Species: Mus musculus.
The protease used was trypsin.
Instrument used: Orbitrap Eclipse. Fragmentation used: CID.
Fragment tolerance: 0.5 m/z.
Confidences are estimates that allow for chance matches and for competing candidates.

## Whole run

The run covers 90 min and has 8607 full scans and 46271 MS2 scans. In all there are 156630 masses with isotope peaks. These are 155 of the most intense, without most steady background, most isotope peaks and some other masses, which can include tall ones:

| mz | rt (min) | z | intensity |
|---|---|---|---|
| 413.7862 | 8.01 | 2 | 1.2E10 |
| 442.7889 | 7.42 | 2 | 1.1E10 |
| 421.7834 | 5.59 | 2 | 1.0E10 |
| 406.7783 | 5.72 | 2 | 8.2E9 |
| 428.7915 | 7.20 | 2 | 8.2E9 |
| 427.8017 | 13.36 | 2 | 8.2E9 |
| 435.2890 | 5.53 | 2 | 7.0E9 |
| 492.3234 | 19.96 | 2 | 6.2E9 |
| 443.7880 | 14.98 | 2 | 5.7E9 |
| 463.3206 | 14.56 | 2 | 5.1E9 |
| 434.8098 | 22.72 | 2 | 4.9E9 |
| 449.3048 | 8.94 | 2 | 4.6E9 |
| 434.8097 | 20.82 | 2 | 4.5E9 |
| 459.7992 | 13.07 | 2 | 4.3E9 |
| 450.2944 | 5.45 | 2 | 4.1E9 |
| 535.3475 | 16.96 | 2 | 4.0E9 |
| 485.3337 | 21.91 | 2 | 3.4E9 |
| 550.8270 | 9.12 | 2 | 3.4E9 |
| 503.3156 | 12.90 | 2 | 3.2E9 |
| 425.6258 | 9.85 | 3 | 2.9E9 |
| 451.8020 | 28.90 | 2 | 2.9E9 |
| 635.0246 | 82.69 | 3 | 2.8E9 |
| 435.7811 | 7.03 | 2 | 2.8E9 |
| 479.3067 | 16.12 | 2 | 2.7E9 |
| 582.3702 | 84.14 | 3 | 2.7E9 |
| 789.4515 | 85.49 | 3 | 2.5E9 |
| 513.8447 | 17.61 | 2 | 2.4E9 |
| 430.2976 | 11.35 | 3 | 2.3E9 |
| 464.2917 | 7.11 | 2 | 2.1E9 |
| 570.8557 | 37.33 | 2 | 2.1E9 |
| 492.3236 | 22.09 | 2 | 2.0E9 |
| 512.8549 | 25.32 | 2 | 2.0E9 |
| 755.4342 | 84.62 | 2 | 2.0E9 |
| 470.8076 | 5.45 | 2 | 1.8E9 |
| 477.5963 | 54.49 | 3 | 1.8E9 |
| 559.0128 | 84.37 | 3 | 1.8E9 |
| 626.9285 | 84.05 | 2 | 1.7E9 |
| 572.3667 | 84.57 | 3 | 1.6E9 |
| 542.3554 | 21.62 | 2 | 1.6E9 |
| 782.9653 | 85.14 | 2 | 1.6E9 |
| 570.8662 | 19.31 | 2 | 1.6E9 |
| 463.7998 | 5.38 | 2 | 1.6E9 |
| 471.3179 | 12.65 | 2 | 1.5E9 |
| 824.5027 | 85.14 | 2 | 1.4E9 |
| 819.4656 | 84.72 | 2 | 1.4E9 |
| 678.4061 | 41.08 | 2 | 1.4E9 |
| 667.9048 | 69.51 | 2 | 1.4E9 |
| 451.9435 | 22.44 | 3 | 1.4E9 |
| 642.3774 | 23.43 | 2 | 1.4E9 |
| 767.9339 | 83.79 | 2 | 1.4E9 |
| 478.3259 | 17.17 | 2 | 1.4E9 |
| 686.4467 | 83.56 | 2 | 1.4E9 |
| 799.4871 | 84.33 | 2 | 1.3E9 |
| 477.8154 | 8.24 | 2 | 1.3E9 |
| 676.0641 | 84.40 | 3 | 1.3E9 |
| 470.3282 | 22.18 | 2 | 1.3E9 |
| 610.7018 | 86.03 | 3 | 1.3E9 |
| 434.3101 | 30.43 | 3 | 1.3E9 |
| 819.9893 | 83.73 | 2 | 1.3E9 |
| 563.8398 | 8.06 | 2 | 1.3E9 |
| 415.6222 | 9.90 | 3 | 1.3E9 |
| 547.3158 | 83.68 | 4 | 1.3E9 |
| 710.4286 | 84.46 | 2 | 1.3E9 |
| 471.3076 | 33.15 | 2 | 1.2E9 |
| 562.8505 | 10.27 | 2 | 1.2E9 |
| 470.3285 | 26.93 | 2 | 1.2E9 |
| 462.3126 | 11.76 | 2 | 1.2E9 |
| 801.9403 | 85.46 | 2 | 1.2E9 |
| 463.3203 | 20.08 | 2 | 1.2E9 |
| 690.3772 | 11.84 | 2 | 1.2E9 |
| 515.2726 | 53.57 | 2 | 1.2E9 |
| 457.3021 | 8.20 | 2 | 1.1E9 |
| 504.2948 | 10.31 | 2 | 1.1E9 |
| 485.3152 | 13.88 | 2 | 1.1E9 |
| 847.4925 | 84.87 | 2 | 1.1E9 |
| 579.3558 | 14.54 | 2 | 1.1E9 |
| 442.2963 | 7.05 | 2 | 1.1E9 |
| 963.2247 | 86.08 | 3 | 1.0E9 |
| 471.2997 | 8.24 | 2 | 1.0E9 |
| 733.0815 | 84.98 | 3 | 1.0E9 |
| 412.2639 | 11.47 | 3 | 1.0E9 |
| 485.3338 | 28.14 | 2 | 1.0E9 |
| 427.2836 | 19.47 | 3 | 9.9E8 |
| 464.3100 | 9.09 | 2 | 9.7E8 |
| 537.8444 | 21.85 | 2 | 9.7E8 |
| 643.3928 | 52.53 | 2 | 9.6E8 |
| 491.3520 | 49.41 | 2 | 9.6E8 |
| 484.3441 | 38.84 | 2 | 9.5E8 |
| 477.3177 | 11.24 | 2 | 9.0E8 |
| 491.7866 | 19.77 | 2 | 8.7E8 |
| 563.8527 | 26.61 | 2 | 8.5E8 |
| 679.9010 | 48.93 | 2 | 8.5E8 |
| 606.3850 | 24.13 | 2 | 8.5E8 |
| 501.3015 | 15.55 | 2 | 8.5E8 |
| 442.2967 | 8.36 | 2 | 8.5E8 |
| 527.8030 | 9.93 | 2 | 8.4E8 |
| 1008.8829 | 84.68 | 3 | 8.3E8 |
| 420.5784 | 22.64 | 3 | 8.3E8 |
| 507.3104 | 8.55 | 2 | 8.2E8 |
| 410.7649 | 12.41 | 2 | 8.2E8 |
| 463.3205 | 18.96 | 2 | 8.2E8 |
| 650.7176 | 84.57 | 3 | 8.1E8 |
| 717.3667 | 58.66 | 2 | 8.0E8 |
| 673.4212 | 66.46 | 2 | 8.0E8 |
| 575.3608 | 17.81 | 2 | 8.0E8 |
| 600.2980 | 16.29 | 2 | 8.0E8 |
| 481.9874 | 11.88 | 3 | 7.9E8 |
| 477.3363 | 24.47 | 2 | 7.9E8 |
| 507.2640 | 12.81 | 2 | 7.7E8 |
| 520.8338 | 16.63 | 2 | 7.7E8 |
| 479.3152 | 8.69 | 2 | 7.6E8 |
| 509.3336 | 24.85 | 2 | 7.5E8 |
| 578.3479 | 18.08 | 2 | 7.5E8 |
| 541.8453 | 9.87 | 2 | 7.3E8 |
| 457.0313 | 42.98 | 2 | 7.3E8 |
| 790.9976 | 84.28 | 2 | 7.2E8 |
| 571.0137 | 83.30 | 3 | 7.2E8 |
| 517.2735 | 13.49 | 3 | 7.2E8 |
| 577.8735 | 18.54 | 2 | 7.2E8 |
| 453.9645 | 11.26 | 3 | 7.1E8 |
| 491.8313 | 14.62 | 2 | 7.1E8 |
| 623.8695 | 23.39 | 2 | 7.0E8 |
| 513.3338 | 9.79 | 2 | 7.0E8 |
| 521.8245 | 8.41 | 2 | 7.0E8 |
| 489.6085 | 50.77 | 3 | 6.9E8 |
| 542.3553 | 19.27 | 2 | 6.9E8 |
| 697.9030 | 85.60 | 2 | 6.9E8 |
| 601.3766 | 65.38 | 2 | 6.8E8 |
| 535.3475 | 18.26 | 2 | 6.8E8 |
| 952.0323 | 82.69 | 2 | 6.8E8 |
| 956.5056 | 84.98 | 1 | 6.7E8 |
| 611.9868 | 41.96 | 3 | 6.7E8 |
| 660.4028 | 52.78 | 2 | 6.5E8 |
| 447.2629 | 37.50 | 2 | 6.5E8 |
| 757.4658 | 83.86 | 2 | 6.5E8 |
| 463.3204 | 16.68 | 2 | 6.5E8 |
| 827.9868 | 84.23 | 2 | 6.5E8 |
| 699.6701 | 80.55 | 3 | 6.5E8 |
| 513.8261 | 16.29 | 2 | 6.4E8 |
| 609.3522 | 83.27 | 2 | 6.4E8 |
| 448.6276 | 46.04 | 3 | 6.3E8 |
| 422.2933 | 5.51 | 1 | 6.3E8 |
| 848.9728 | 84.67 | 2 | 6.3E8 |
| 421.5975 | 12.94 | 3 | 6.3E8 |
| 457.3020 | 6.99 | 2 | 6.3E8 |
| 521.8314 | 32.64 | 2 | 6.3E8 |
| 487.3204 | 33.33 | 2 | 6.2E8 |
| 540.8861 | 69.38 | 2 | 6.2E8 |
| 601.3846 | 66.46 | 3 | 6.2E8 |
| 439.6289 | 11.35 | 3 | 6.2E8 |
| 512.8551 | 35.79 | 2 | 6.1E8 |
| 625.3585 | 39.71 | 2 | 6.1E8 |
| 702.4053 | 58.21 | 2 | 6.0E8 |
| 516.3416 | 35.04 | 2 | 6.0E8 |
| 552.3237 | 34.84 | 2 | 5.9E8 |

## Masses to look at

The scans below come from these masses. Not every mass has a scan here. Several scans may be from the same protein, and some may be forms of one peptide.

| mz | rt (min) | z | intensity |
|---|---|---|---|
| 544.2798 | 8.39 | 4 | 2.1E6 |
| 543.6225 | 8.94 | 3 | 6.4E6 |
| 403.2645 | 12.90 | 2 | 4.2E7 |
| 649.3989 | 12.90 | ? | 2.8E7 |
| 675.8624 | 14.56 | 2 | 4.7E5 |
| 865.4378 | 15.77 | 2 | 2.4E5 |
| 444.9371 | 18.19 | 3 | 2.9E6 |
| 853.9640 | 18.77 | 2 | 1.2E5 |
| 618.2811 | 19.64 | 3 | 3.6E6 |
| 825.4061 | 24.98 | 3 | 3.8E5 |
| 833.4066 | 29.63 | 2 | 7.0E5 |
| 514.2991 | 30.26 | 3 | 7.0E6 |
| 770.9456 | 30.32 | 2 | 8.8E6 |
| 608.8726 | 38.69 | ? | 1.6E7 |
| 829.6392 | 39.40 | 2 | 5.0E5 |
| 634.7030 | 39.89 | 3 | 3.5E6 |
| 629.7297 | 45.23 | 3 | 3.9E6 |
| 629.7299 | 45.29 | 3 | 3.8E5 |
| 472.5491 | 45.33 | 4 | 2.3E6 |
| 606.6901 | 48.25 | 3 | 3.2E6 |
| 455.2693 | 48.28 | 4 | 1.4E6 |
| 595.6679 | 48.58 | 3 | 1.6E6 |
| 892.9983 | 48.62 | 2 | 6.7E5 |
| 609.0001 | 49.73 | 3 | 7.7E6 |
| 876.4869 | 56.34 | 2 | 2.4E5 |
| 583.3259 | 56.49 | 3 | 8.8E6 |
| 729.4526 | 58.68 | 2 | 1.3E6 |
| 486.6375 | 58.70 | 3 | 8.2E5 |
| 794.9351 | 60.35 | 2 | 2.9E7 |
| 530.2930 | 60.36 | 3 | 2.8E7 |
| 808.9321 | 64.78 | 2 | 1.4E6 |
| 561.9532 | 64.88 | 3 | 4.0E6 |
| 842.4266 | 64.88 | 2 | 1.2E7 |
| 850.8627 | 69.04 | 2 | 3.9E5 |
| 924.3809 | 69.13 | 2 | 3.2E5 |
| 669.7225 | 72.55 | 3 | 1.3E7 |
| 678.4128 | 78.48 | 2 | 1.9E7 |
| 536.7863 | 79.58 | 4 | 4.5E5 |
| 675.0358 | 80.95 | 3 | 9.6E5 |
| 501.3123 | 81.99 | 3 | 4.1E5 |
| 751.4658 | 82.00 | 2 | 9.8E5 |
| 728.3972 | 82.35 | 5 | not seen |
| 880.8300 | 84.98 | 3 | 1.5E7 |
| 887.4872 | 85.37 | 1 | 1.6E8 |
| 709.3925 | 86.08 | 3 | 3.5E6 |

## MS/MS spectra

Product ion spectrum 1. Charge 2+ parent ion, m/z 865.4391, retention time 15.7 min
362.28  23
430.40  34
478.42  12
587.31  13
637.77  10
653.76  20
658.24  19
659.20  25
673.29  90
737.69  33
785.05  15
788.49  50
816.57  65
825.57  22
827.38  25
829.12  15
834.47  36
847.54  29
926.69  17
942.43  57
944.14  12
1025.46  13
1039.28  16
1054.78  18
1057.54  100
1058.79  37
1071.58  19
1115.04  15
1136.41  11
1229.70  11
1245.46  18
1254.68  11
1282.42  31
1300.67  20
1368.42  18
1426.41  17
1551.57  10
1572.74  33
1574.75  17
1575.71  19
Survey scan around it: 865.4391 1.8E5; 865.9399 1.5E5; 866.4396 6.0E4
Top candidate: (tmtpro)-GPAEEPGDATAPGTR
ID confidence: very high, 99%
Source protein: Succinate dehydrogenase assembly factor 1, mitochondrial (Sdhaf1, Q3U276)
Peak identities: 1057.54: b8; 673.29: y7; 942.43: y10; 788.49: y8 or b5; 430.40: y4; 659.20: b4; 827.38: y9-H2O; 362.28: b1; 1300.67: b11; 1071.58: y11; 1368.42: y14; 1229.70: b10; 1254.68: y13-NH3

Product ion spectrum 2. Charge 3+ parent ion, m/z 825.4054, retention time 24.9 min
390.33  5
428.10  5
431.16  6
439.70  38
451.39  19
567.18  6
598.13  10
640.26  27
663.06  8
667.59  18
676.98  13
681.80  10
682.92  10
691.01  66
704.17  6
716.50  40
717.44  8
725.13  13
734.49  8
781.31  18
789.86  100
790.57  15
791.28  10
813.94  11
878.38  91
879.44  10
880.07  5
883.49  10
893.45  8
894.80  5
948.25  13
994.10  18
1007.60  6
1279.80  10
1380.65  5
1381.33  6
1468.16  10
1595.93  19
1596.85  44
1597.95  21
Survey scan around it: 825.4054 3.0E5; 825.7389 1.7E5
Top candidate: (tmtpro)-ESGDTVQEETSEPNSEK(tmtpro)
ID confidence: very high, 99%
Source protein: p21-activated protein kinase-interacting protein 1 (Pak1ip1, Q9DCE5)
Peak identities: 789.86: b12-H2O^2; 878.38: y5; 691.01: b10^2; 1596.85: b12; 439.70: y5^2; 640.26: b9^2; 1597.95: b12 M+1; 451.39: y1; 781.31: y4; 667.59: y3; 948.25: b15^2; 681.80: b10-H2O^2; 879.44: y5 M+1; 791.28: y11^2; 1279.80: b9; 734.49: b11^2; 663.06: y9^2; 893.45: b6; 1007.60: y6; 1380.65: b10

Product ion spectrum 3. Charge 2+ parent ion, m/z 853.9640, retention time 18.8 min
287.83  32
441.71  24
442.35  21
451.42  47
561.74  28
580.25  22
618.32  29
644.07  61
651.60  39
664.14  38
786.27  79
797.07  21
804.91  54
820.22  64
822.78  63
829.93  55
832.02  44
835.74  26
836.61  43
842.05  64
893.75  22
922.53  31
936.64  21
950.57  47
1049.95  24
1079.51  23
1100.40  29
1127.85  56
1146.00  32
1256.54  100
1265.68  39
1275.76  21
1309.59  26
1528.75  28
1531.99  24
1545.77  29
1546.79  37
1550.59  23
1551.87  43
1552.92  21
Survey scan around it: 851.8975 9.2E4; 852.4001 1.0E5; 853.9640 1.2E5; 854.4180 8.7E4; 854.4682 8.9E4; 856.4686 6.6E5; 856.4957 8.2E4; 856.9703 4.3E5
Top candidate: (tmtpro)-HGEEGIEAEK(tmtpro)
ID confidence: very high, 99%
Source protein: Damage-control phosphatase ARMT1 (Armt1, A6H630)
Peak identities: 1256.54: b9; 1127.85: b8; 451.42: y1; 950.57: y6; 1265.68: y9; 651.60: y3; 1079.51: y7; 893.75: y5; 580.25: y2; 442.35: b1

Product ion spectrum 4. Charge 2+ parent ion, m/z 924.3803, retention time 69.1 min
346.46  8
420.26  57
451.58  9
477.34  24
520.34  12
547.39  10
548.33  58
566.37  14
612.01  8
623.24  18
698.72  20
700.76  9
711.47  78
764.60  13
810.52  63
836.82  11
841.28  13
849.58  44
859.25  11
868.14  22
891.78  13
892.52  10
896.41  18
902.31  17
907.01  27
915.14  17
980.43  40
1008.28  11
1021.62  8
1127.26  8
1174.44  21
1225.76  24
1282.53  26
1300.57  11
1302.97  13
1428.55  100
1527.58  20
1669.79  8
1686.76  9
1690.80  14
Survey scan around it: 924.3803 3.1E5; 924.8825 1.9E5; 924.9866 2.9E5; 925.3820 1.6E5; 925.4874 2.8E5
Top candidate: (tmtpro)-DP(ox)GMGAMGGMGGGMGGGM
ID confidence: low, 55%
Lower-ranked matches: (tmtpro)-DPGM(ox)GAMGGMGGGMGGGM (very low, 30%)
Too few site-determining ions to place the modification firmly.
Source protein: 60 kDa heat shock protein, mitochondrial (Hspd1, P63038)
Peak identities for the first candidate: 1428.55: y17; 548.33: y7-H2O; 420.26: b1; 849.58: b6; 980.43: b7; 1282.53: b11; 1225.76: b10; 868.14: y11; 1527.58: b14; 623.24: y8; 566.37: y7; 1127.26: y14

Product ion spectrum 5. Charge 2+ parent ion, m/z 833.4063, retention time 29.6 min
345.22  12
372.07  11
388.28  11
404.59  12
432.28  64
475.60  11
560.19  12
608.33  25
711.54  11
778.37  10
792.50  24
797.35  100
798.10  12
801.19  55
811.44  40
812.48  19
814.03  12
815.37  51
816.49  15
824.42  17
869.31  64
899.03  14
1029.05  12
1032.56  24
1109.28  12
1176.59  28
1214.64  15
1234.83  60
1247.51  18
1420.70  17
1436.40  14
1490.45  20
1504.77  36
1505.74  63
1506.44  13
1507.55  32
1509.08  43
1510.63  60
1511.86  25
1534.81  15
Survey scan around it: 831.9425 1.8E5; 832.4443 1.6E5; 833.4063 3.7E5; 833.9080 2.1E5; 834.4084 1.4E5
Top candidate: (tmtpro)-NAYTDYSDSVAR
ID confidence: very high, 99%
Source protein: Transmembrane anterior posterior transformation protein 1 (Tapt1, Q4VBD2)
Peak identities: 797.35: y7; 869.31: b5; 432.28: y4; 1234.83: b8; 1176.59: y10; 1032.56: b6; 1247.51: y11; 1420.70: b10; 824.42: precursor-H2O^2; 345.22: y3

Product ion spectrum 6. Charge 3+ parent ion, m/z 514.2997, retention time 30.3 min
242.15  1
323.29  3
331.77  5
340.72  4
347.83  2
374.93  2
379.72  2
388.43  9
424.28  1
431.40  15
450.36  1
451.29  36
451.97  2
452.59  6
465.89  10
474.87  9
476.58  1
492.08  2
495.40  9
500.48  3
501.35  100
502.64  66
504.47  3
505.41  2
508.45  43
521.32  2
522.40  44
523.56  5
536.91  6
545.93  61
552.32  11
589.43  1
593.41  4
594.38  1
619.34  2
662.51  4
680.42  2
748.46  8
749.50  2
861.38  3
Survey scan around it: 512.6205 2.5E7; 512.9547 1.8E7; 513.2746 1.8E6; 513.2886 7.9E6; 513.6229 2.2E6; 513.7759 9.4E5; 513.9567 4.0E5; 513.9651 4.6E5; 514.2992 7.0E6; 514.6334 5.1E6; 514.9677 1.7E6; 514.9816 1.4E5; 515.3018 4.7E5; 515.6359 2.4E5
Top candidate: (tmtpro)-NAEELQTK(tmtpro)
ID confidence: very high, 99%
Source protein: Apolipoprotein A-IV (Apoa4, P06728)
Peak identities: 545.93: b7^2; 508.45: precursor-H2O^3; 451.29: y1; 431.40: b5^2; 552.32: y2; 388.43: y4-H2O^2; 495.40: b6^2; 748.46: b4; 536.91: b7-H2O^2; 662.51: y3-H2O; 340.72: y3^2; 861.38: b5; 680.42: y3; 374.93: b4^2; 749.50: b4 M+1

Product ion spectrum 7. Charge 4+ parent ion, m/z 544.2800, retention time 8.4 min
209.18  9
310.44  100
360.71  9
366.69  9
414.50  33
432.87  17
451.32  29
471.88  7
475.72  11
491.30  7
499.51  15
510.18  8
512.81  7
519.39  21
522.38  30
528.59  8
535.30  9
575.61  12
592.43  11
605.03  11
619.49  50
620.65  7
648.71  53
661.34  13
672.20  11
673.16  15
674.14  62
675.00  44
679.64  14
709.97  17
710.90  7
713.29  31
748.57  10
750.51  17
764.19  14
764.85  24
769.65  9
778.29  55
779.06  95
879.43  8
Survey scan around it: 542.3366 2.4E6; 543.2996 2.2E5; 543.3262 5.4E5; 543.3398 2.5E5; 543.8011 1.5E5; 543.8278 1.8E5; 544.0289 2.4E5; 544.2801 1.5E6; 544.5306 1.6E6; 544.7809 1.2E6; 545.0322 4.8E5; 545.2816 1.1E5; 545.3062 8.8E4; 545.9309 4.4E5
Top candidate: (tmtpro)-GETSAESEHDAHPAK(tmtpro)
ID confidence: very high, 99%
Source protein: Na(+)/H(+) exchange regulatory cofactor NHE-RF3 (Pdzk1, Q9JIL4)
Peak identities: 310.44: y3^2; 674.14: b10^2; 778.29: b12^2; 648.71: y9^2; 619.49: y3; 414.50: y5^2; 713.29: y10^2; 522.38: y2; 451.32: y1; 519.39: b12^3; 432.87: y9^3; 709.97: b11^2; 750.51: b5; 499.51: y11^3; 661.34: b4-H2O; 575.61: b14^3; 605.03: y8^2; 592.43: b3; 748.57: y11^2; 360.71: y7^3; 769.65: b12-H2O^2; 528.59: y12^3; 879.43: b6; 471.88: y6^2; 620.65: y3 M+1; 491.30: b2

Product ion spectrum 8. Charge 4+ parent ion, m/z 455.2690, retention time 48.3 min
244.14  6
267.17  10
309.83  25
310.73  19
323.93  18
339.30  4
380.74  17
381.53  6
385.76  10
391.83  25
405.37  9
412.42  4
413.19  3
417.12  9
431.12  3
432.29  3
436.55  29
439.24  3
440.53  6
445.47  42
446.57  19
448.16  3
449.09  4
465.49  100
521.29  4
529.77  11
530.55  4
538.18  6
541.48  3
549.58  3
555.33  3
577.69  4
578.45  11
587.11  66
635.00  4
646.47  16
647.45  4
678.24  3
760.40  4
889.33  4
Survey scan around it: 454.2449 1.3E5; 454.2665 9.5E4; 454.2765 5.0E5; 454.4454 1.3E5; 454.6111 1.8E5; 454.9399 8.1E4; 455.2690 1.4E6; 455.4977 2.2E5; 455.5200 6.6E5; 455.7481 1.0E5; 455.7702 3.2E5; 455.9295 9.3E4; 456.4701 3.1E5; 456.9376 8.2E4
Top candidate: (tmtpro)-MPINEPAPGRK(tmtpro)
ID confidence: very high, 99%
Source protein: 4-hydroxyphenylpyruvate dioxygenase (Hpd, P49429)
Peak identities: 465.49: y6^2; 587.11: y8^2; 445.47: b5^2; 436.55: b5-H2O^2 or b1; 391.83: y8^3; 323.93: b3^2 or y3-H2O^2; 380.74: b4^2; 646.47: b3 or y3-H2O; 529.77: y7^2 or b7^2; 267.17: b2^2; 417.12: y5^2; 889.33: b5; 760.40: b4

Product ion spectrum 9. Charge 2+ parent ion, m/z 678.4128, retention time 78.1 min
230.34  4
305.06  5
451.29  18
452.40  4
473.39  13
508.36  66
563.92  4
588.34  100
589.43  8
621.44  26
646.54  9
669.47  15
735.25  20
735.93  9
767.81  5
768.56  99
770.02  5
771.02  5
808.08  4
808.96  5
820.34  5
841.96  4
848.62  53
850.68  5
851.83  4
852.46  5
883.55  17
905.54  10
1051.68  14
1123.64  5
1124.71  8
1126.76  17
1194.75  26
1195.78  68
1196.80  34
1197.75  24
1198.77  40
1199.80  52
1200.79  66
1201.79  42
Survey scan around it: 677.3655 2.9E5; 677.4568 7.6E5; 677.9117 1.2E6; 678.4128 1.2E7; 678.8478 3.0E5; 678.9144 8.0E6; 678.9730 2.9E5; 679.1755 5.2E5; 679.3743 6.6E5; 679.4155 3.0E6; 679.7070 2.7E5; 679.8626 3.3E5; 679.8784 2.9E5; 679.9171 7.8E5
Top candidate: (tmtpro)-PADFIGK(tmtpro)
ID confidence: moderate, 80%
Peak identities: 588.34: b3; 768.56: y4; 508.36: y2; 848.62: b5; 621.44: y3; 451.29: y1; 883.55: y5; 669.47: precursor-H2O^2; 473.39: b2; 905.54: b6; 589.43: b3 M+1; 452.40: y1 M+1

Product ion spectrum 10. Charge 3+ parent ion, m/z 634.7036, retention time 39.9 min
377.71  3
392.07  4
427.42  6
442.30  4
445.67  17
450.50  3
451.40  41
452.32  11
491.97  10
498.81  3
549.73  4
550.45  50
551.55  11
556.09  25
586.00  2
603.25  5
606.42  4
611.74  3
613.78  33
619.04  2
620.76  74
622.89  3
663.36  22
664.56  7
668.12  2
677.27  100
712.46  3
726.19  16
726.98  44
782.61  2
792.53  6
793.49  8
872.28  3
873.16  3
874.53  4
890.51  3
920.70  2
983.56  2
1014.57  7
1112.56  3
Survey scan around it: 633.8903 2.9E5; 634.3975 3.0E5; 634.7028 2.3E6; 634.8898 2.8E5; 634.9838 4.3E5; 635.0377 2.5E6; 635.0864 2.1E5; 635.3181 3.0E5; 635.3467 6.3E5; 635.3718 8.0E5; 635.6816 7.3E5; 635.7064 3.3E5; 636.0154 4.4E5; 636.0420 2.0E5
Top candidate: (tmtpro)-HSGPVAEQEIVK(tmtpro)
ID confidence: very high, 99%
Source protein: Indolethylamine N-methyltransferase (Inmt, P40936)
Peak identities: 677.27: b10^2; 620.76: b9^2; 550.45: y2; 451.40: y1; 556.09: b8^2; 663.36: y3; 726.19: b11^2; 452.32: y1 M+1; 551.55: y2 M+1; 491.97: b7^2; 664.56: y3 M+1; 792.53: y4; 427.42: b6^2; 442.30: b1; 920.70: y5; 782.61: b5

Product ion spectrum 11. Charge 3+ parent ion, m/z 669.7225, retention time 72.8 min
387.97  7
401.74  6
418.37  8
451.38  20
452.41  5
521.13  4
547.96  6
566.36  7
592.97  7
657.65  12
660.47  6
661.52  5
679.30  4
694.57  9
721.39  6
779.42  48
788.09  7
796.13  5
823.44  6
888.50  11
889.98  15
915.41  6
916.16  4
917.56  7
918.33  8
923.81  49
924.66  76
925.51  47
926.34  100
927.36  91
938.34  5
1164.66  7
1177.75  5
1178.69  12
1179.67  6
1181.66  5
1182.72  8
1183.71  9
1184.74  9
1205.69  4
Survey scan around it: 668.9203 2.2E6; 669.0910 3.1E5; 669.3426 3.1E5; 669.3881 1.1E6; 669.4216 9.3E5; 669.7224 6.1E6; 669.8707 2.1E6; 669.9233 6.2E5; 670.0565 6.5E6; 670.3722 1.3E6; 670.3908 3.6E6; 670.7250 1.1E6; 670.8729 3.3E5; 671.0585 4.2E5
Top candidate: (tmtpro)-IVREPWVEQDK(tmtpro)
ID confidence: very high, 99%
Source protein: 4-hydroxyphenylpyruvate dioxygenase (Hpd, P49429)
Peak identities: 779.42: b10^2; 451.38: y1; 657.65: b8^2; 694.57: y3; 1184.74: b7; 418.37: b1; 566.36: y2; 592.97: b7^2; 823.44: y4; 721.39: b9^2; 401.74: b4^2; 452.41: y1 M+1; 1205.69: y7

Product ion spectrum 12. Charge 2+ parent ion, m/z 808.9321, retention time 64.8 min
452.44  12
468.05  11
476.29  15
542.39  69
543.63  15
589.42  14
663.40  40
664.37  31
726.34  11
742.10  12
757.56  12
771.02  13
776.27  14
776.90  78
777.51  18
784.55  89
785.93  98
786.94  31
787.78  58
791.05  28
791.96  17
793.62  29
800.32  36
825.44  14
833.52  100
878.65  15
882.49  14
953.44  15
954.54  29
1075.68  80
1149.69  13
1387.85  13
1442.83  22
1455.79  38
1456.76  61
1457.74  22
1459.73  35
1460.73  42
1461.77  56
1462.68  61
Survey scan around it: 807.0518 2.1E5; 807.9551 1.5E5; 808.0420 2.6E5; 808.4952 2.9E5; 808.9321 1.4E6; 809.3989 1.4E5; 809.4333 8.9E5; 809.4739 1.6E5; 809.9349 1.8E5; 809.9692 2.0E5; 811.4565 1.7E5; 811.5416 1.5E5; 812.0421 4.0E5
Top candidate: (tmtpro)-GNLT(fo)DLEPNGVR
ID confidence: low, 40%
Source protein: 4-hydroxyphenylpyruvate dioxygenase (Hpd, P49429), if the peptide is right
Peak identities: 833.52: b5; 784.55: y7; 1075.68: b7; 542.39: y5; 800.32: precursor-H2O^2; 1442.83: b11; 476.29: b2; 589.42: b3; 882.49: y8-NH3

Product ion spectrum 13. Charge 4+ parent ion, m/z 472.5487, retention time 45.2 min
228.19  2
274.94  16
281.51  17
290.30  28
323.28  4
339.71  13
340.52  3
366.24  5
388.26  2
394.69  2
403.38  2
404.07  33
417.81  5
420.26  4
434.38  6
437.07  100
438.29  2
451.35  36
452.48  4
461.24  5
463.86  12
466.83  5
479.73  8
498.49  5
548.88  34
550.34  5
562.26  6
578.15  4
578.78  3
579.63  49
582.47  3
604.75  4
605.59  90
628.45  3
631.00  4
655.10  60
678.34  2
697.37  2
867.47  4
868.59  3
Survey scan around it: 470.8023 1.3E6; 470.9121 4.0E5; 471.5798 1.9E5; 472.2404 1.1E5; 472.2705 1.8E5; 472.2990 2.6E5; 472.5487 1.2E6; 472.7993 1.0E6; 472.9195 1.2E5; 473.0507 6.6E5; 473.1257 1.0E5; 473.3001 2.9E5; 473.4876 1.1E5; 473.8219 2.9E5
Top candidate: (tmtpro)-K(tmtpro)TEEIVQK(tmtpro)
ID confidence: high, 90%
Source protein: Peroxisomal carnitine O-octanoyltransferase (Crot, Q9DC50)
Peak identities: 605.59: b5^2; 655.10: b6^2; 579.63: y2; 451.35: y1; 548.88: b4^2; 290.30: y2^2; 339.71: y3^2; 434.38: y1-NH3; 452.48: y1 M+1; 678.34: y3

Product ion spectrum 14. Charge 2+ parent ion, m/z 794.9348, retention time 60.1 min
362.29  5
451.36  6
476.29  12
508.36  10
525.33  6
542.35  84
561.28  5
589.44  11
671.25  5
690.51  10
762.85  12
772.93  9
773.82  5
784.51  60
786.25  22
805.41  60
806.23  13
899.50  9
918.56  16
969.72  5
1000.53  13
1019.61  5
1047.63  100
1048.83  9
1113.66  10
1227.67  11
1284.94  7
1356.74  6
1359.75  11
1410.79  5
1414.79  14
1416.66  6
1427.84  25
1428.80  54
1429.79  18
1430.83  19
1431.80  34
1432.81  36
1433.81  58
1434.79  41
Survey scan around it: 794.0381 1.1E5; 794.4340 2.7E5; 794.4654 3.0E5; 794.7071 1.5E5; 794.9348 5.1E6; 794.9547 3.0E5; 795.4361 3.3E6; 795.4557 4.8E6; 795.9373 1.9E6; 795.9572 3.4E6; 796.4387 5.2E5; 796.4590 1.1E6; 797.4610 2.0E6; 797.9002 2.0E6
Top candidate: (tmtpro)-GNLTDLEPNGVR
ID confidence: very high, 99%
Source protein: 4-hydroxyphenylpyruvate dioxygenase (Hpd, P49429)
Peak identities: 1047.63: b7; 542.35: y5; 805.41: b5; 784.51: y7; 786.25: precursor-H2O^2; 918.56: b6; 1414.79: b11; 1000.53: y9; 806.23: b5 M+1; 476.29: b2; 1227.67: y11; 589.44: b3; 690.51: b4; 1113.66: y10; 899.50: y8; 525.33: y5-NH3; 362.29: b1; 561.28: a3; 671.25: y6; 1019.61: a7

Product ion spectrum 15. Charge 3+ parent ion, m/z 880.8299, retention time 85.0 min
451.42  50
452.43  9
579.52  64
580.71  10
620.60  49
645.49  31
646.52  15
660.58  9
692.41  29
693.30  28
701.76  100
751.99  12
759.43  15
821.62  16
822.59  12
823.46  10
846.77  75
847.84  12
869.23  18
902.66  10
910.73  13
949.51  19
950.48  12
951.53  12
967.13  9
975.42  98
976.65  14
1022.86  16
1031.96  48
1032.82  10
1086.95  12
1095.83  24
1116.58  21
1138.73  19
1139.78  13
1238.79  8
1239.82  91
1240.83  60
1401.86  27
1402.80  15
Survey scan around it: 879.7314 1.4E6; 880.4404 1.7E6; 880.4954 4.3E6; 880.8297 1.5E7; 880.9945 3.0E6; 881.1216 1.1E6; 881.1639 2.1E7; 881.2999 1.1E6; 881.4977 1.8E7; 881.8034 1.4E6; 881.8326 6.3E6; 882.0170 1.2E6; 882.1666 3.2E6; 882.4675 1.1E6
Top candidate: (tmtpro)-EIIVTDYTPQNLQELQK(tmtpro)
ID confidence: very high, 99%
Source protein: Indolethylamine N-methyltransferase (Inmt, P40936)
Peak identities: 701.76: y9^2; 975.42: b14^2; 1239.82: b8; 846.77: b12^2; 579.52: y2; 1240.83: b8 M+1; 451.42: y1; 620.60: b8^2; 1031.96: b15^2; 692.41: y3; 1401.86: y9; 949.51: y5; 1138.73: b7; 821.62: y4; 1022.86: b15-H2O^2; 759.43: b4; 1402.80: y9 M+1; 1139.78: b7 M+1; 910.73: b13^2; 751.99: y10^2; 1086.95: b16-H2O^2; 950.48: y5 M+1; 580.71: y2 M+1; 452.43: y1 M+1; 660.58: b3

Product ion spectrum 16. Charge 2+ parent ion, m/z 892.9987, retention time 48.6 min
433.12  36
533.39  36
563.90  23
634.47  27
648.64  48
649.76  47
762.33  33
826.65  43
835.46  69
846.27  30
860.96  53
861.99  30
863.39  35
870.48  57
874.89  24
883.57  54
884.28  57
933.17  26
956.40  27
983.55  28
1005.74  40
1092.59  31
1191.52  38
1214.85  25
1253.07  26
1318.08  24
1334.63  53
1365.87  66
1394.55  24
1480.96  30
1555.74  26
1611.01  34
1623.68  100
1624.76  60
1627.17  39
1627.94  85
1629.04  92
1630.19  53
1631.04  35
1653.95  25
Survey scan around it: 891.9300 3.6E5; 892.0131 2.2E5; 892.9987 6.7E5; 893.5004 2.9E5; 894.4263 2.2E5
Top candidate: (tmtpro)-DITQENSELK(tmtpro)
ID confidence: very high, 99%
Source protein: Transmembrane anterior posterior transformation protein 1 (Tapt1, Q4VBD2)
Peak identities: 1365.87: y9; 884.28: precursor-H2O^2; 1334.63: b9; 1005.74: b6; 533.39: b2; 762.33: b4; 1092.59: b7; 634.47: b3

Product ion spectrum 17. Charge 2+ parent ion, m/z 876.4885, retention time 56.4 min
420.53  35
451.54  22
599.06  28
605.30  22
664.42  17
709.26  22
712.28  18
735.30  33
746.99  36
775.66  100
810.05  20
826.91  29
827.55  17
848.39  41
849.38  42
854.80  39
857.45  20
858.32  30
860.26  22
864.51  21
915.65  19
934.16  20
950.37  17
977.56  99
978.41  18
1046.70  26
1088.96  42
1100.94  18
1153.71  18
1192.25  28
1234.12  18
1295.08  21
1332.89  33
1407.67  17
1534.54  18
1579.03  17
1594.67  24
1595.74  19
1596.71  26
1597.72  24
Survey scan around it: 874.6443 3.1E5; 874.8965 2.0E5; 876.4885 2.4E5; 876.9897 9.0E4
Top candidate: (tmtpro)-DEDALEPQVK(tmtpro)
ID confidence: very high, 98%
Source protein: A-kinase anchor protein 1, mitochondrial (Akap1, O08715)
Peak identities: 775.66: y4; 977.56: b6; 1088.96: y7; 848.39: b5; 420.53: b1; 1332.89: y9; 735.30: b4; 1046.70: a7; 451.54: y1; 978.41: b6 M+1; 664.42: b3

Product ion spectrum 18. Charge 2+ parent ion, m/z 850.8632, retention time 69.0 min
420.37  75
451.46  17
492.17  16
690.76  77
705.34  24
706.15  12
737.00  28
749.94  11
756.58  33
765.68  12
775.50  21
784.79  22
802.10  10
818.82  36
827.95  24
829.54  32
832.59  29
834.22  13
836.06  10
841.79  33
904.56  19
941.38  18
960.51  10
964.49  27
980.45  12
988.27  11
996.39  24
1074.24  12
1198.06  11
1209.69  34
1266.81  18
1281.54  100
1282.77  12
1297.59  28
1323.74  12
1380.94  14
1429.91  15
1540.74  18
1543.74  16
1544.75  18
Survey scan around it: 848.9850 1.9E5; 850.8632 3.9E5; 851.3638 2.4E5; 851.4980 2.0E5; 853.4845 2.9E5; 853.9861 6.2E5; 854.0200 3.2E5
Top candidate: (tmtpro)-DPGMGAMGGMGGGMGGG
ID confidence: high, 90%
Source protein: 60 kDa heat shock protein, mitochondrial (Hspd1, P63038)
Peak identities: 1281.54: y16; 420.37: b1; 1209.69: b10; 841.79: precursor-H2O^2; 964.49: b7; 705.34: b4; 996.39: y13; 1540.74: a15; 492.17: y7; 1323.74: b12; 706.15: b4 M+1

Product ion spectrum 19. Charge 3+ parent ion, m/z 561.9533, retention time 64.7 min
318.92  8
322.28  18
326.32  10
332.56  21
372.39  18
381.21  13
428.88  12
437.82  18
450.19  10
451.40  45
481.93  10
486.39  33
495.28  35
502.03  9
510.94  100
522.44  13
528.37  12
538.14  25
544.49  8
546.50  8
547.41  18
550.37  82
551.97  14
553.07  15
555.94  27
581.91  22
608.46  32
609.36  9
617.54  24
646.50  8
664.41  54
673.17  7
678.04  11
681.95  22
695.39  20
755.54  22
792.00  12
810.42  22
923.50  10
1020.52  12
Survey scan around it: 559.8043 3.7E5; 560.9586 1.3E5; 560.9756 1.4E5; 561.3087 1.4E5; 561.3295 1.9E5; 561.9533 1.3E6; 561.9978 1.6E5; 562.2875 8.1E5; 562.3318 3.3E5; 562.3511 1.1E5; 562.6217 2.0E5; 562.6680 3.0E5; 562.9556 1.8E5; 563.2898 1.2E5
Top candidate: (tmtpro)-SGNTPLDMNQFR
ID confidence: very high, 99%
Source protein: Peroxisomal carnitine O-octanoyltransferase (Crot, Q9DC50)
Peak identities: 510.94: y8^2; 664.41: b4; 495.28: b7^2; 486.39: b7-H2O^2; 755.54: b11^2; 681.95: b10^2; 810.42: y6; 695.39: y5; 437.82: b6^2; 322.28: y2; 551.97: b8-H2O^2; 428.88: b6-H2O^2; 1020.52: y8; 923.50: y7; 450.19: y3; 646.50: b4-H2O; 673.17: b10-H2O^2

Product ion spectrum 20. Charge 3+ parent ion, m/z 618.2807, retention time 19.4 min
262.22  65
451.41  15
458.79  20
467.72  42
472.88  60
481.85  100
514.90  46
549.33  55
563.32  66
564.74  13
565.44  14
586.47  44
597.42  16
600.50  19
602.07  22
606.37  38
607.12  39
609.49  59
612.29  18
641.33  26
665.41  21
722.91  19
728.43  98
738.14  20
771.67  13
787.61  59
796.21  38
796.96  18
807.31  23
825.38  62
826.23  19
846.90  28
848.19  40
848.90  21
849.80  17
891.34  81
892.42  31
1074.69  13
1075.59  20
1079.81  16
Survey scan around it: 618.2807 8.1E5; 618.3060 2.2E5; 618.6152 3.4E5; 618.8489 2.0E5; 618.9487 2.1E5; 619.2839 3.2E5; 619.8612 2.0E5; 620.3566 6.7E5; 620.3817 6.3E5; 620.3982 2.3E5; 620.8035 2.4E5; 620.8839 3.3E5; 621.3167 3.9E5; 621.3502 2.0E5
Top candidate: (tmtpro)-MMNGSHYSYSESR
ID confidence: very high, 99%
Source protein: Parkinson disease protein 7 homolog (Park7, Q99LX0)
Peak identities: 481.85: b6^2; 728.43: y6; 891.34: y7; 563.32: b7^2; 262.22: y2; 825.38: b5; 787.61: b11-H2O^2; 549.33: b2-H2O or y9-H2O^2; 514.90: y8^2; 607.12: b8^2; 796.21: b11^2; 892.42: y7 M+1; 641.33: y5; 722.91: b10-H2O^2; 826.23: b5 M+1; 612.29: precursor-H2O^3

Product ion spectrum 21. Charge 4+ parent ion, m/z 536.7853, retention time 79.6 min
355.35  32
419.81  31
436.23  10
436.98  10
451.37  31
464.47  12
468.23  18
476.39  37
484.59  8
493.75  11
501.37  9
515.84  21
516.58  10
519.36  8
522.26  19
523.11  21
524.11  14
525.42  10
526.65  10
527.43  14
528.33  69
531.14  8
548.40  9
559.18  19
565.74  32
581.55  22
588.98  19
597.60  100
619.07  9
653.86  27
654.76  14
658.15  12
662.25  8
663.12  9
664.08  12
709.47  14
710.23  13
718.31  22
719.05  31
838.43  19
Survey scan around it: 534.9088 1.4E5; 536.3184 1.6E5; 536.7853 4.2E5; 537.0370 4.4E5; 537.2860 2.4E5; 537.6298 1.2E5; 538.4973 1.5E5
Top candidate: unidentified

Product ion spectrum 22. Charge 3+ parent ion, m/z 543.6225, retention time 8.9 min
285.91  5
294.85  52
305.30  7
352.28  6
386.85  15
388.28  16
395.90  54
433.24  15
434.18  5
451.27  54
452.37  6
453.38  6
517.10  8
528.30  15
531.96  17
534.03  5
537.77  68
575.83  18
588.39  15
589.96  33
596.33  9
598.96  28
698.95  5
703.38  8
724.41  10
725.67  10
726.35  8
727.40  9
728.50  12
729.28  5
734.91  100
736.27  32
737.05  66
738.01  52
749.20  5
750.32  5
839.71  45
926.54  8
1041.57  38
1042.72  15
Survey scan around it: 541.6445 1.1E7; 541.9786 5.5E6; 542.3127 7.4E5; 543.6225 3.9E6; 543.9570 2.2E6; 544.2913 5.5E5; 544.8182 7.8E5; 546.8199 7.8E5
Top candidate: (tmtpro)-QYQDSDHK(tmtpro)
ID confidence: very high, 99%
Source protein: N-acetyltransferase 8B (Nat8b-ps, E0CYC6) (or a close relative)
Peak identities: 537.77: precursor-H2O^3; 395.90: y4^2; 451.27: y1; 294.85: y2^2; 1041.57: b6; 589.96: b7^2; 598.96: y7^2; 588.39: y2; 386.85: y4-H2O^2; 433.24: b1; 1042.72: b6 M+1; 724.41: b3; 596.33: b2; 703.38: y3; 926.54: b5; 352.28: y3^2; 453.38: y5^2; 452.37: y1 M+1; 434.18: b1 M+1

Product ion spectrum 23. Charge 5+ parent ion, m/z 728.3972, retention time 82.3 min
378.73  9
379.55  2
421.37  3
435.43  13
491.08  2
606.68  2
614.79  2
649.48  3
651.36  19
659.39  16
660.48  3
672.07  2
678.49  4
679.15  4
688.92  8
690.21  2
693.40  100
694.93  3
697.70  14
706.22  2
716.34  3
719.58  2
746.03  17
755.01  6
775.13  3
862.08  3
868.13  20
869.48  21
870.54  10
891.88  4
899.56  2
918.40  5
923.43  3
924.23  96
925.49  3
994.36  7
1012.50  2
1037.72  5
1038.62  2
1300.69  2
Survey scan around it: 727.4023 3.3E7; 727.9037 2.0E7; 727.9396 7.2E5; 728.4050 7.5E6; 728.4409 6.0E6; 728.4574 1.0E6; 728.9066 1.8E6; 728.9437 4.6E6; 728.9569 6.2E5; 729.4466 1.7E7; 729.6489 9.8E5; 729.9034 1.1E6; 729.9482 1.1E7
Top candidate: (tmtpro)-EGPAPIPAPLEATGSEPTEDAEGHK(tmtpro)PK(tmtpro)
ID confidence: high, 90%
Source protein: Na(+)/H(+) exchange regulatory cofactor NHE-RF3 (Pdzk1, Q9JIL4)
Peak identities: 924.23: y21^3; 869.48: b6; 868.13: y19^3; 659.39: b4; 697.70: y14^3; 435.43: b6^2; 870.54: b6 M+1; 378.73: b5^2; 755.01: y16^3; 1037.72: b8; 678.49: y13^3; 660.48: b4 M+1; 775.13: b13^2; 1038.62: b8 M+1

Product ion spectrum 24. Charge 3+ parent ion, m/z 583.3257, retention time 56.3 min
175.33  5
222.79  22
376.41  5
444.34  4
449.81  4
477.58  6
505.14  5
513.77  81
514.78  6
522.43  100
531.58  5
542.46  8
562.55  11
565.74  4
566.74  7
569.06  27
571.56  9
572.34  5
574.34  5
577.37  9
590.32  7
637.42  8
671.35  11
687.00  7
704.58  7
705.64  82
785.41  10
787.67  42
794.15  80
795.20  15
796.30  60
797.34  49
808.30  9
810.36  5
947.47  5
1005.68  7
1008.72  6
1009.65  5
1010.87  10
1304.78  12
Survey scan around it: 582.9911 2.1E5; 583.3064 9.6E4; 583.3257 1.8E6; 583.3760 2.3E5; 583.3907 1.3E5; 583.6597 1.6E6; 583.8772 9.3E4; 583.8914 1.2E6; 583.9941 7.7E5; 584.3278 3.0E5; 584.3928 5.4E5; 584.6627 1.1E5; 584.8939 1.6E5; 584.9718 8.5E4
Top candidate: (tmtpro)-ATIDQNLEDLRR
ID confidence: very high, 99%
Source protein: Apolipoprotein A-IV (Apoa4, P06728)
Peak identities: 522.43: y8^2; 705.64: b4; 787.67: b11^2; 222.79: y3^2; 1304.78: b9; 562.55: a3; 671.35: y5-NH3; 577.37: precursor-H2O^3; 542.46: y4-NH3; 687.00: y11^2; 590.32: b3; 477.58: b2; 376.41: b1; 175.33: y1; 947.47: b6; 444.34: y3

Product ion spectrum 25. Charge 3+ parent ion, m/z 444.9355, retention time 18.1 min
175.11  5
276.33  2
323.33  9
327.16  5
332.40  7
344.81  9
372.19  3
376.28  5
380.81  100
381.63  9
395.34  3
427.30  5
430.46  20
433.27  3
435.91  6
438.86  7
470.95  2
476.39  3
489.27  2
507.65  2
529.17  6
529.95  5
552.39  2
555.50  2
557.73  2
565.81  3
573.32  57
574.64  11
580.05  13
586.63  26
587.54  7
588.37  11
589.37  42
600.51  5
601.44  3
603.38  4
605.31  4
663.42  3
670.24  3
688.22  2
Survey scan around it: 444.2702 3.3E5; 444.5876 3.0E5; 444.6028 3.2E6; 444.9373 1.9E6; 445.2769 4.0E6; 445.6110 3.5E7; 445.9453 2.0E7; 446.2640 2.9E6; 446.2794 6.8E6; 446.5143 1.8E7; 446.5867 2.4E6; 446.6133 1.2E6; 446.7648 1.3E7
Top candidate: (tmtpro)-ALRDPTVTR
ID confidence: very high, 99%
Source protein: Laminin subunit alpha-5 (Lama5, Q61001)
Peak identities: 380.81: b4^2; 573.32: y5; 580.05: b8^2; 344.81: y6^2; 323.33: b3^2; 376.28: b1; 175.11: y1; 476.39: y4; 489.27: b2; 688.22: y6

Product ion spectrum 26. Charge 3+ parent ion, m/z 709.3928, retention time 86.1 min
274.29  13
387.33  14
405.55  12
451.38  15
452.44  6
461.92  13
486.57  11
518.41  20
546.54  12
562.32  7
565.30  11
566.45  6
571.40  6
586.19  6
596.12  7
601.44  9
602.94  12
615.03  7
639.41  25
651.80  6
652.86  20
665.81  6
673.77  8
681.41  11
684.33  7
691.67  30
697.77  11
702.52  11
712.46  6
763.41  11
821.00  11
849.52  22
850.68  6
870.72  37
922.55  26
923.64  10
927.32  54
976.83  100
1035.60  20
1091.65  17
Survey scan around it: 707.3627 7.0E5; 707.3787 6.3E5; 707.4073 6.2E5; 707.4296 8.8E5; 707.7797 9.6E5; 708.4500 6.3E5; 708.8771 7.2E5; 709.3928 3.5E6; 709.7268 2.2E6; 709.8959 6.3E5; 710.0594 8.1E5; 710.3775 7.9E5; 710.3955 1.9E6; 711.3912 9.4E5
Top candidate: (tmtpro)-EMFPIINQFTDVLVR
ID confidence: very high, 99%
Source protein: Cytochrome P450 3A13 (Cyp3a13, Q64464)
Peak identities: 976.83: b14^2; 927.32: b13^2; 870.72: b12^2; 922.55: b5; 639.41: b8^2; 849.52: y7; 518.41: b6^2; 1035.60: b6; 1091.65: y9; 387.33: y3; 274.29: y2; 461.92: b5^2; 546.54: y9^2; 602.94: y10^2; 702.52: y6; 565.30: b2; 821.00: b11^2; 763.41: b10^2; 923.64: b5 M+1; 601.44: y5; 850.68: y7 M+1; 712.46: b3

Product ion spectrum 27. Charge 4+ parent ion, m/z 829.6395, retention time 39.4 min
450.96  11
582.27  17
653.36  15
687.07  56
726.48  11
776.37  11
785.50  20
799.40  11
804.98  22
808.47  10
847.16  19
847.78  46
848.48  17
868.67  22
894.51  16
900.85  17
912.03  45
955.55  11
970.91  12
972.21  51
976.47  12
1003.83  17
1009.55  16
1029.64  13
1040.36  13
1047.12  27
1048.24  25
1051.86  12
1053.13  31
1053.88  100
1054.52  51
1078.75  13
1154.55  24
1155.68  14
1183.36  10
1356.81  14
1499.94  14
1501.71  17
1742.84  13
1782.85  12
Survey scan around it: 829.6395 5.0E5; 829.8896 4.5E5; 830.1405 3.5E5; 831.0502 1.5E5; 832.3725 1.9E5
Top candidate: (tmtpro)-SASPEPMRPDGREEDEEEEEEMK(tmtpro) isolated at M+1
ID confidence: moderate, 75%
Source protein: Isoform Alpha of Nectin-2 (Nectin2, P32507-2) (or a close relative), if the peptide is right
Peak identities: 687.07: b10^2 or y14^3; 972.21: y13^2; 912.03: b21^3; 847.16: y18^3; 582.27: y2; 1356.81: y8; 1029.64: y14^2; 970.91: b15-H2O^2; 976.47: a7; 955.55: b22^3; 776.37: b5

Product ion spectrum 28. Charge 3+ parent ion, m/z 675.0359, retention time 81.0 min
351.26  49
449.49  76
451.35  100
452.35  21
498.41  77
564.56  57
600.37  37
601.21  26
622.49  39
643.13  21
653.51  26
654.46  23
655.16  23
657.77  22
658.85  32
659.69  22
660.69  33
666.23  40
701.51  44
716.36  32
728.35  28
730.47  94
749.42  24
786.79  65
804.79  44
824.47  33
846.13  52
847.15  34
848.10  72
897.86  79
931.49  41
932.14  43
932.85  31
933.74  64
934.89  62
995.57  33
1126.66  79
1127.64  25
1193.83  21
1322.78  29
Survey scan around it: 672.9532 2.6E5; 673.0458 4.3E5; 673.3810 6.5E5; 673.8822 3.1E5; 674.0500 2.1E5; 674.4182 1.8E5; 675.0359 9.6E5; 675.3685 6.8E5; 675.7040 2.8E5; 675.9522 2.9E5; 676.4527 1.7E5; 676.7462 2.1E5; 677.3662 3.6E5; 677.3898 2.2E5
Top candidate: (tmtpro)-FQEDNGMPVHLK(tmtpro)
ID confidence: very high, 99%
Source protein: Cytochrome c oxidase subunit 7A2, mitochondrial (Cox7a2, P48771)
Peak identities: 451.35: y1; 730.47: b10^2; 897.86: y5; 1126.66: b7; 498.41: b6^2; 449.49: y5^2; 786.79: y11^2 or b11^2; 564.56: y2; 701.51: y3; 600.37: y8^2; 824.47: b4; 995.57: b6; 1322.78: b9; 1127.64: b7 M+1; 657.77: y9^2

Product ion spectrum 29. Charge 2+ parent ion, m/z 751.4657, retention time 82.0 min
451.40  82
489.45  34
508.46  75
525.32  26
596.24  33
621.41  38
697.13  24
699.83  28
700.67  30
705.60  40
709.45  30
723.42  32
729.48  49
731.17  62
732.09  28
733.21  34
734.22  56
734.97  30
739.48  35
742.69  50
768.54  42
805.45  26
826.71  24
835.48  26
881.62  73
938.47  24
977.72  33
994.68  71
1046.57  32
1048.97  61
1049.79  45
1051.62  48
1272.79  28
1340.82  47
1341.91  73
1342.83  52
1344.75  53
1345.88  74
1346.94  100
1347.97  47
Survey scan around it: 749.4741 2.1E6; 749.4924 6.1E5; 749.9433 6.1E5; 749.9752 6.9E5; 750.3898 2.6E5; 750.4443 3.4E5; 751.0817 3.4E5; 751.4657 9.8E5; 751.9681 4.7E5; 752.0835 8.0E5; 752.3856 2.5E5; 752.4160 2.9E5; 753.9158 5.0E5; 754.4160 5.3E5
Top candidate: (tmtpro)-GYATALIGK(tmtpro)
ID confidence: very high, 99%
Source protein: Steryl-sulfatase (Sts, P50427)
Peak identities: 451.40: y1; 508.46: y2; 881.62: b6; 994.68: b7; 742.69: precursor-H2O^2; 1051.62: b8; 768.54: b5; 621.41: y3; 489.45: y7^2; 977.72: y7; 805.45: y5; 525.32: b2

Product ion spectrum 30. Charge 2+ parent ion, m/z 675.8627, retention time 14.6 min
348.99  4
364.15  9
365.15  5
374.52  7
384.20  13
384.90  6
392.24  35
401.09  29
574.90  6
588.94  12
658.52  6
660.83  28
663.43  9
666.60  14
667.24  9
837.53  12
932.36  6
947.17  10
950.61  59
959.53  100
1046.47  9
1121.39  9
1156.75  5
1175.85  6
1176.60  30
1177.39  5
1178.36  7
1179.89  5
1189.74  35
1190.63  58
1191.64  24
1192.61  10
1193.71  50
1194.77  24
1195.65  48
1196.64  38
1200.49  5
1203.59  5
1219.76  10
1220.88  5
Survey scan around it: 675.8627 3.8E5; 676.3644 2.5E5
Top candidate: (tmtpro)-SPSSSSLPER
ID confidence: very high, 99%
Source protein: Uncharacterized protein C6orf132 homolog (Q91Z58)
Peak identities: 959.53: y9; 950.61: b7; 392.24: b1; 1176.60: b9; 401.09: y3; 384.20: y3-NH3; 837.53: b6; 667.24: precursor-H2O^2; 663.43: b4; 364.15: a1; 932.36: b7-H2O

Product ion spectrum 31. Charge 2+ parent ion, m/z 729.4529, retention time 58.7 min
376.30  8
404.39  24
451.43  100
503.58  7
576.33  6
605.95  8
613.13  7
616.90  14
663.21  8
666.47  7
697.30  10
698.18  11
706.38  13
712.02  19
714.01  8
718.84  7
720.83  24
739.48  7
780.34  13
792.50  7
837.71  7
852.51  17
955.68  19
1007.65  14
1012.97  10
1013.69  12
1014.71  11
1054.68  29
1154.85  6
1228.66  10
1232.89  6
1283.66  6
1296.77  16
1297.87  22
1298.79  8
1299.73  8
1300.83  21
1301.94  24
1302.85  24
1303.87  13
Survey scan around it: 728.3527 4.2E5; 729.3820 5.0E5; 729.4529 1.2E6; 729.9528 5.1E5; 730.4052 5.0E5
Top candidate: (tmtpro)-VVYNGGIK(tmtpro)
ID confidence: very high, 99%
Source protein: Arsenite methyltransferase (As3mt, Q91WU5)
Peak identities: 451.43: y1; 1054.68: y7; 404.39: b1; 720.83: precursor-H2O^2; 955.68: y6; 1007.65: b7; 376.30: a1; 837.71: b5; 503.58: b2; 792.50: y5; 666.47: b3

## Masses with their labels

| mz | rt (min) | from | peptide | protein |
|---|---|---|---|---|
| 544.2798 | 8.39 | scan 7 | (tmtpro)-GETSAESEHDAHPAK(tmtpro) | Pdzk1 |
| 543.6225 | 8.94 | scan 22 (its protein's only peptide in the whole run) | (tmtpro)-QYQDSDHK(tmtpro) | Nat8b-ps (or a close relative) (rests on one peptide) |
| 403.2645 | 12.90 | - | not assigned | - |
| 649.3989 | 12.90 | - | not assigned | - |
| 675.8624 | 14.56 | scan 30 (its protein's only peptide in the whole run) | (tmtpro)-SPSSSSLPER | Uncharacterized protein C6orf132 homolog (Q91Z58) (rests on one peptide) |
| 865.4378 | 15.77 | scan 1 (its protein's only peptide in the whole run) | (tmtpro)-GPAEEPGDATAPGTR | Sdhaf1 (rests on one peptide) |
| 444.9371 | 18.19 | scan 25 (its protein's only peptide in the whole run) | (tmtpro)-ALRDPTVTR | Lama5 (rests on one peptide) |
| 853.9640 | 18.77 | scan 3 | (tmtpro)-HGEEGIEAEK(tmtpro) | Armt1 |
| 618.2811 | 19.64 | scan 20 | (tmtpro)-MMNGSHYSYSESR | Park7 |
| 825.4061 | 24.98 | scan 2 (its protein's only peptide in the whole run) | (tmtpro)-ESGDTVQEETSEPNSEK(tmtpro) | Pak1ip1 (rests on one peptide) |
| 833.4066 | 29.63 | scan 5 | (tmtpro)-NAYTDYSDSVAR | Tapt1 |
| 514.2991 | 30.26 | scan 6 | (tmtpro)-NAEELQTK(tmtpro) | Apoa4 |
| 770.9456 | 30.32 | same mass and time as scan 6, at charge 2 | (tmtpro)-NAEELQTK(tmtpro) | Apoa4 |
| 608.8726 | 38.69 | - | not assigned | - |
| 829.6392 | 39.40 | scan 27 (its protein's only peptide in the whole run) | (tmtpro)-SASPEPMRPDGREEDEEEEEEMK(tmtpro) isolated at M+1 (uncertain) | Nectin2 (or a close relative), if the peptide is right (rests on one peptide) |
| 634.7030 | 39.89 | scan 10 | (tmtpro)-HSGPVAEQEIVK(tmtpro) | Inmt |
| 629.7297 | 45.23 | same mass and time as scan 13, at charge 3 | (tmtpro)-K(tmtpro)TEEIVQK(tmtpro) | Crot |
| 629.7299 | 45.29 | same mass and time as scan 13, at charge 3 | (tmtpro)-K(tmtpro)TEEIVQK(tmtpro) | Crot |
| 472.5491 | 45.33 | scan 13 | (tmtpro)-K(tmtpro)TEEIVQK(tmtpro) | Crot |
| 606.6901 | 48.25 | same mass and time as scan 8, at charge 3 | (tmtpro)-MPINEPAPGRK(tmtpro) | Hpd |
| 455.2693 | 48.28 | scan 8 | (tmtpro)-MPINEPAPGRK(tmtpro) | Hpd |
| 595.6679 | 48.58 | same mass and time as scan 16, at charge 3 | (tmtpro)-DITQENSELK(tmtpro) | Tapt1 |
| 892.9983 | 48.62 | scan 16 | (tmtpro)-DITQENSELK(tmtpro) | Tapt1 |
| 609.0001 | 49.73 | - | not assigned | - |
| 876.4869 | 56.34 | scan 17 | (tmtpro)-DEDALEPQVK(tmtpro) | Akap1 |
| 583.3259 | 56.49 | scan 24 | (tmtpro)-ATIDQNLEDLRR | Apoa4 |
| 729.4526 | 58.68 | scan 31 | (tmtpro)-VVYNGGIK(tmtpro) | As3mt |
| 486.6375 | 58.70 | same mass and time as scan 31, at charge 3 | (tmtpro)-VVYNGGIK(tmtpro) | As3mt |
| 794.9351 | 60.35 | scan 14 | (tmtpro)-GNLTDLEPNGVR | Hpd |
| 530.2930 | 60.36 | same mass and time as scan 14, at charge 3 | (tmtpro)-GNLTDLEPNGVR | Hpd |
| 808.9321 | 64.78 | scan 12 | (tmtpro)-GNLT(fo)DLEPNGVR (only a guess) | Hpd, if the peptide is right |
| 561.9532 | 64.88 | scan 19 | (tmtpro)-SGNTPLDMNQFR | Crot |
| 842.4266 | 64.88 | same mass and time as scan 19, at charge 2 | (tmtpro)-SGNTPLDMNQFR | Crot |
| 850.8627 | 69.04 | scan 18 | (tmtpro)-DPGMGAMGGMGGGMGGG | Hspd1 |
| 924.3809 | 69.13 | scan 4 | (tmtpro)-DP(ox)GMGAMGGMGGGMGGGM (site uncertain) | Hspd1 |
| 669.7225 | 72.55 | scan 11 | (tmtpro)-IVREPWVEQDK(tmtpro) | Hpd |
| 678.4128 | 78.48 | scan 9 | (tmtpro)-PADFIGK(tmtpro) (uncertain) | - |
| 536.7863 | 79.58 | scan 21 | not assigned | - |
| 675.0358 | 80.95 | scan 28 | (tmtpro)-FQEDNGMPVHLK(tmtpro) | Cox7a2 |
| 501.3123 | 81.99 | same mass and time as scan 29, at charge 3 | (tmtpro)-GYATALIGK(tmtpro) | Sts |
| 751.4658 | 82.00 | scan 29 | (tmtpro)-GYATALIGK(tmtpro) | Sts |
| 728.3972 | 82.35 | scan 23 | (tmtpro)-EGPAPIPAPLEATGSEPTEDAEGHK(tmtpro)PK(tmtpro) | Pdzk1 |
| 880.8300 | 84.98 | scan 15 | (tmtpro)-EIIVTDYTPQNLQELQK(tmtpro) | Inmt |
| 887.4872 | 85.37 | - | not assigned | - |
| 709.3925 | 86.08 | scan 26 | (tmtpro)-EMFPIINQFTDVLVR | Cyp3a13 |

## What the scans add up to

- Scans 4 and 18: 2 peptides of 60 kDa heat shock protein, mitochondrial (Hspd1, P63038). These scans cover residues 555-572 of its 573 residues.
- Scans 5 and 16: 2 peptides of Transmembrane anterior posterior transformation protein 1 (Tapt1, Q4VBD2). These scans cover residues 386-397 and 533-542 of its 564 residues.
- Scans 6 and 24: 2 peptides of Apolipoprotein A-IV (Apoa4, P06728). These scans cover residues 210-221 and 248-255 of its 395 residues.
- Scans 7 and 23: 2 peptides of Na(+)/H(+) exchange regulatory cofactor NHE-RF3 (Pdzk1, Q9JIL4). These scans cover residues 351-377 and 486-500 of its 519 residues.
- Scans 8, 11 and 14: 3 peptides of 4-hydroxyphenylpyruvate dioxygenase (Hpd, P49429). These scans cover residues 117-127, 238-248 and 379-390 of its 393 residues. Scan 12 may belong here too.
- Scans 10 and 15: 2 peptides of Indolethylamine N-methyltransferase (Inmt, P40936). These scans cover residues 29-40 and 81-97 of its 264 residues.
- Scans 13 and 19: 2 peptides of Peroxisomal carnitine O-octanoyltransferase (Crot, Q9DC50). These scans cover residues 50-57 and 149-160 of its 612 residues.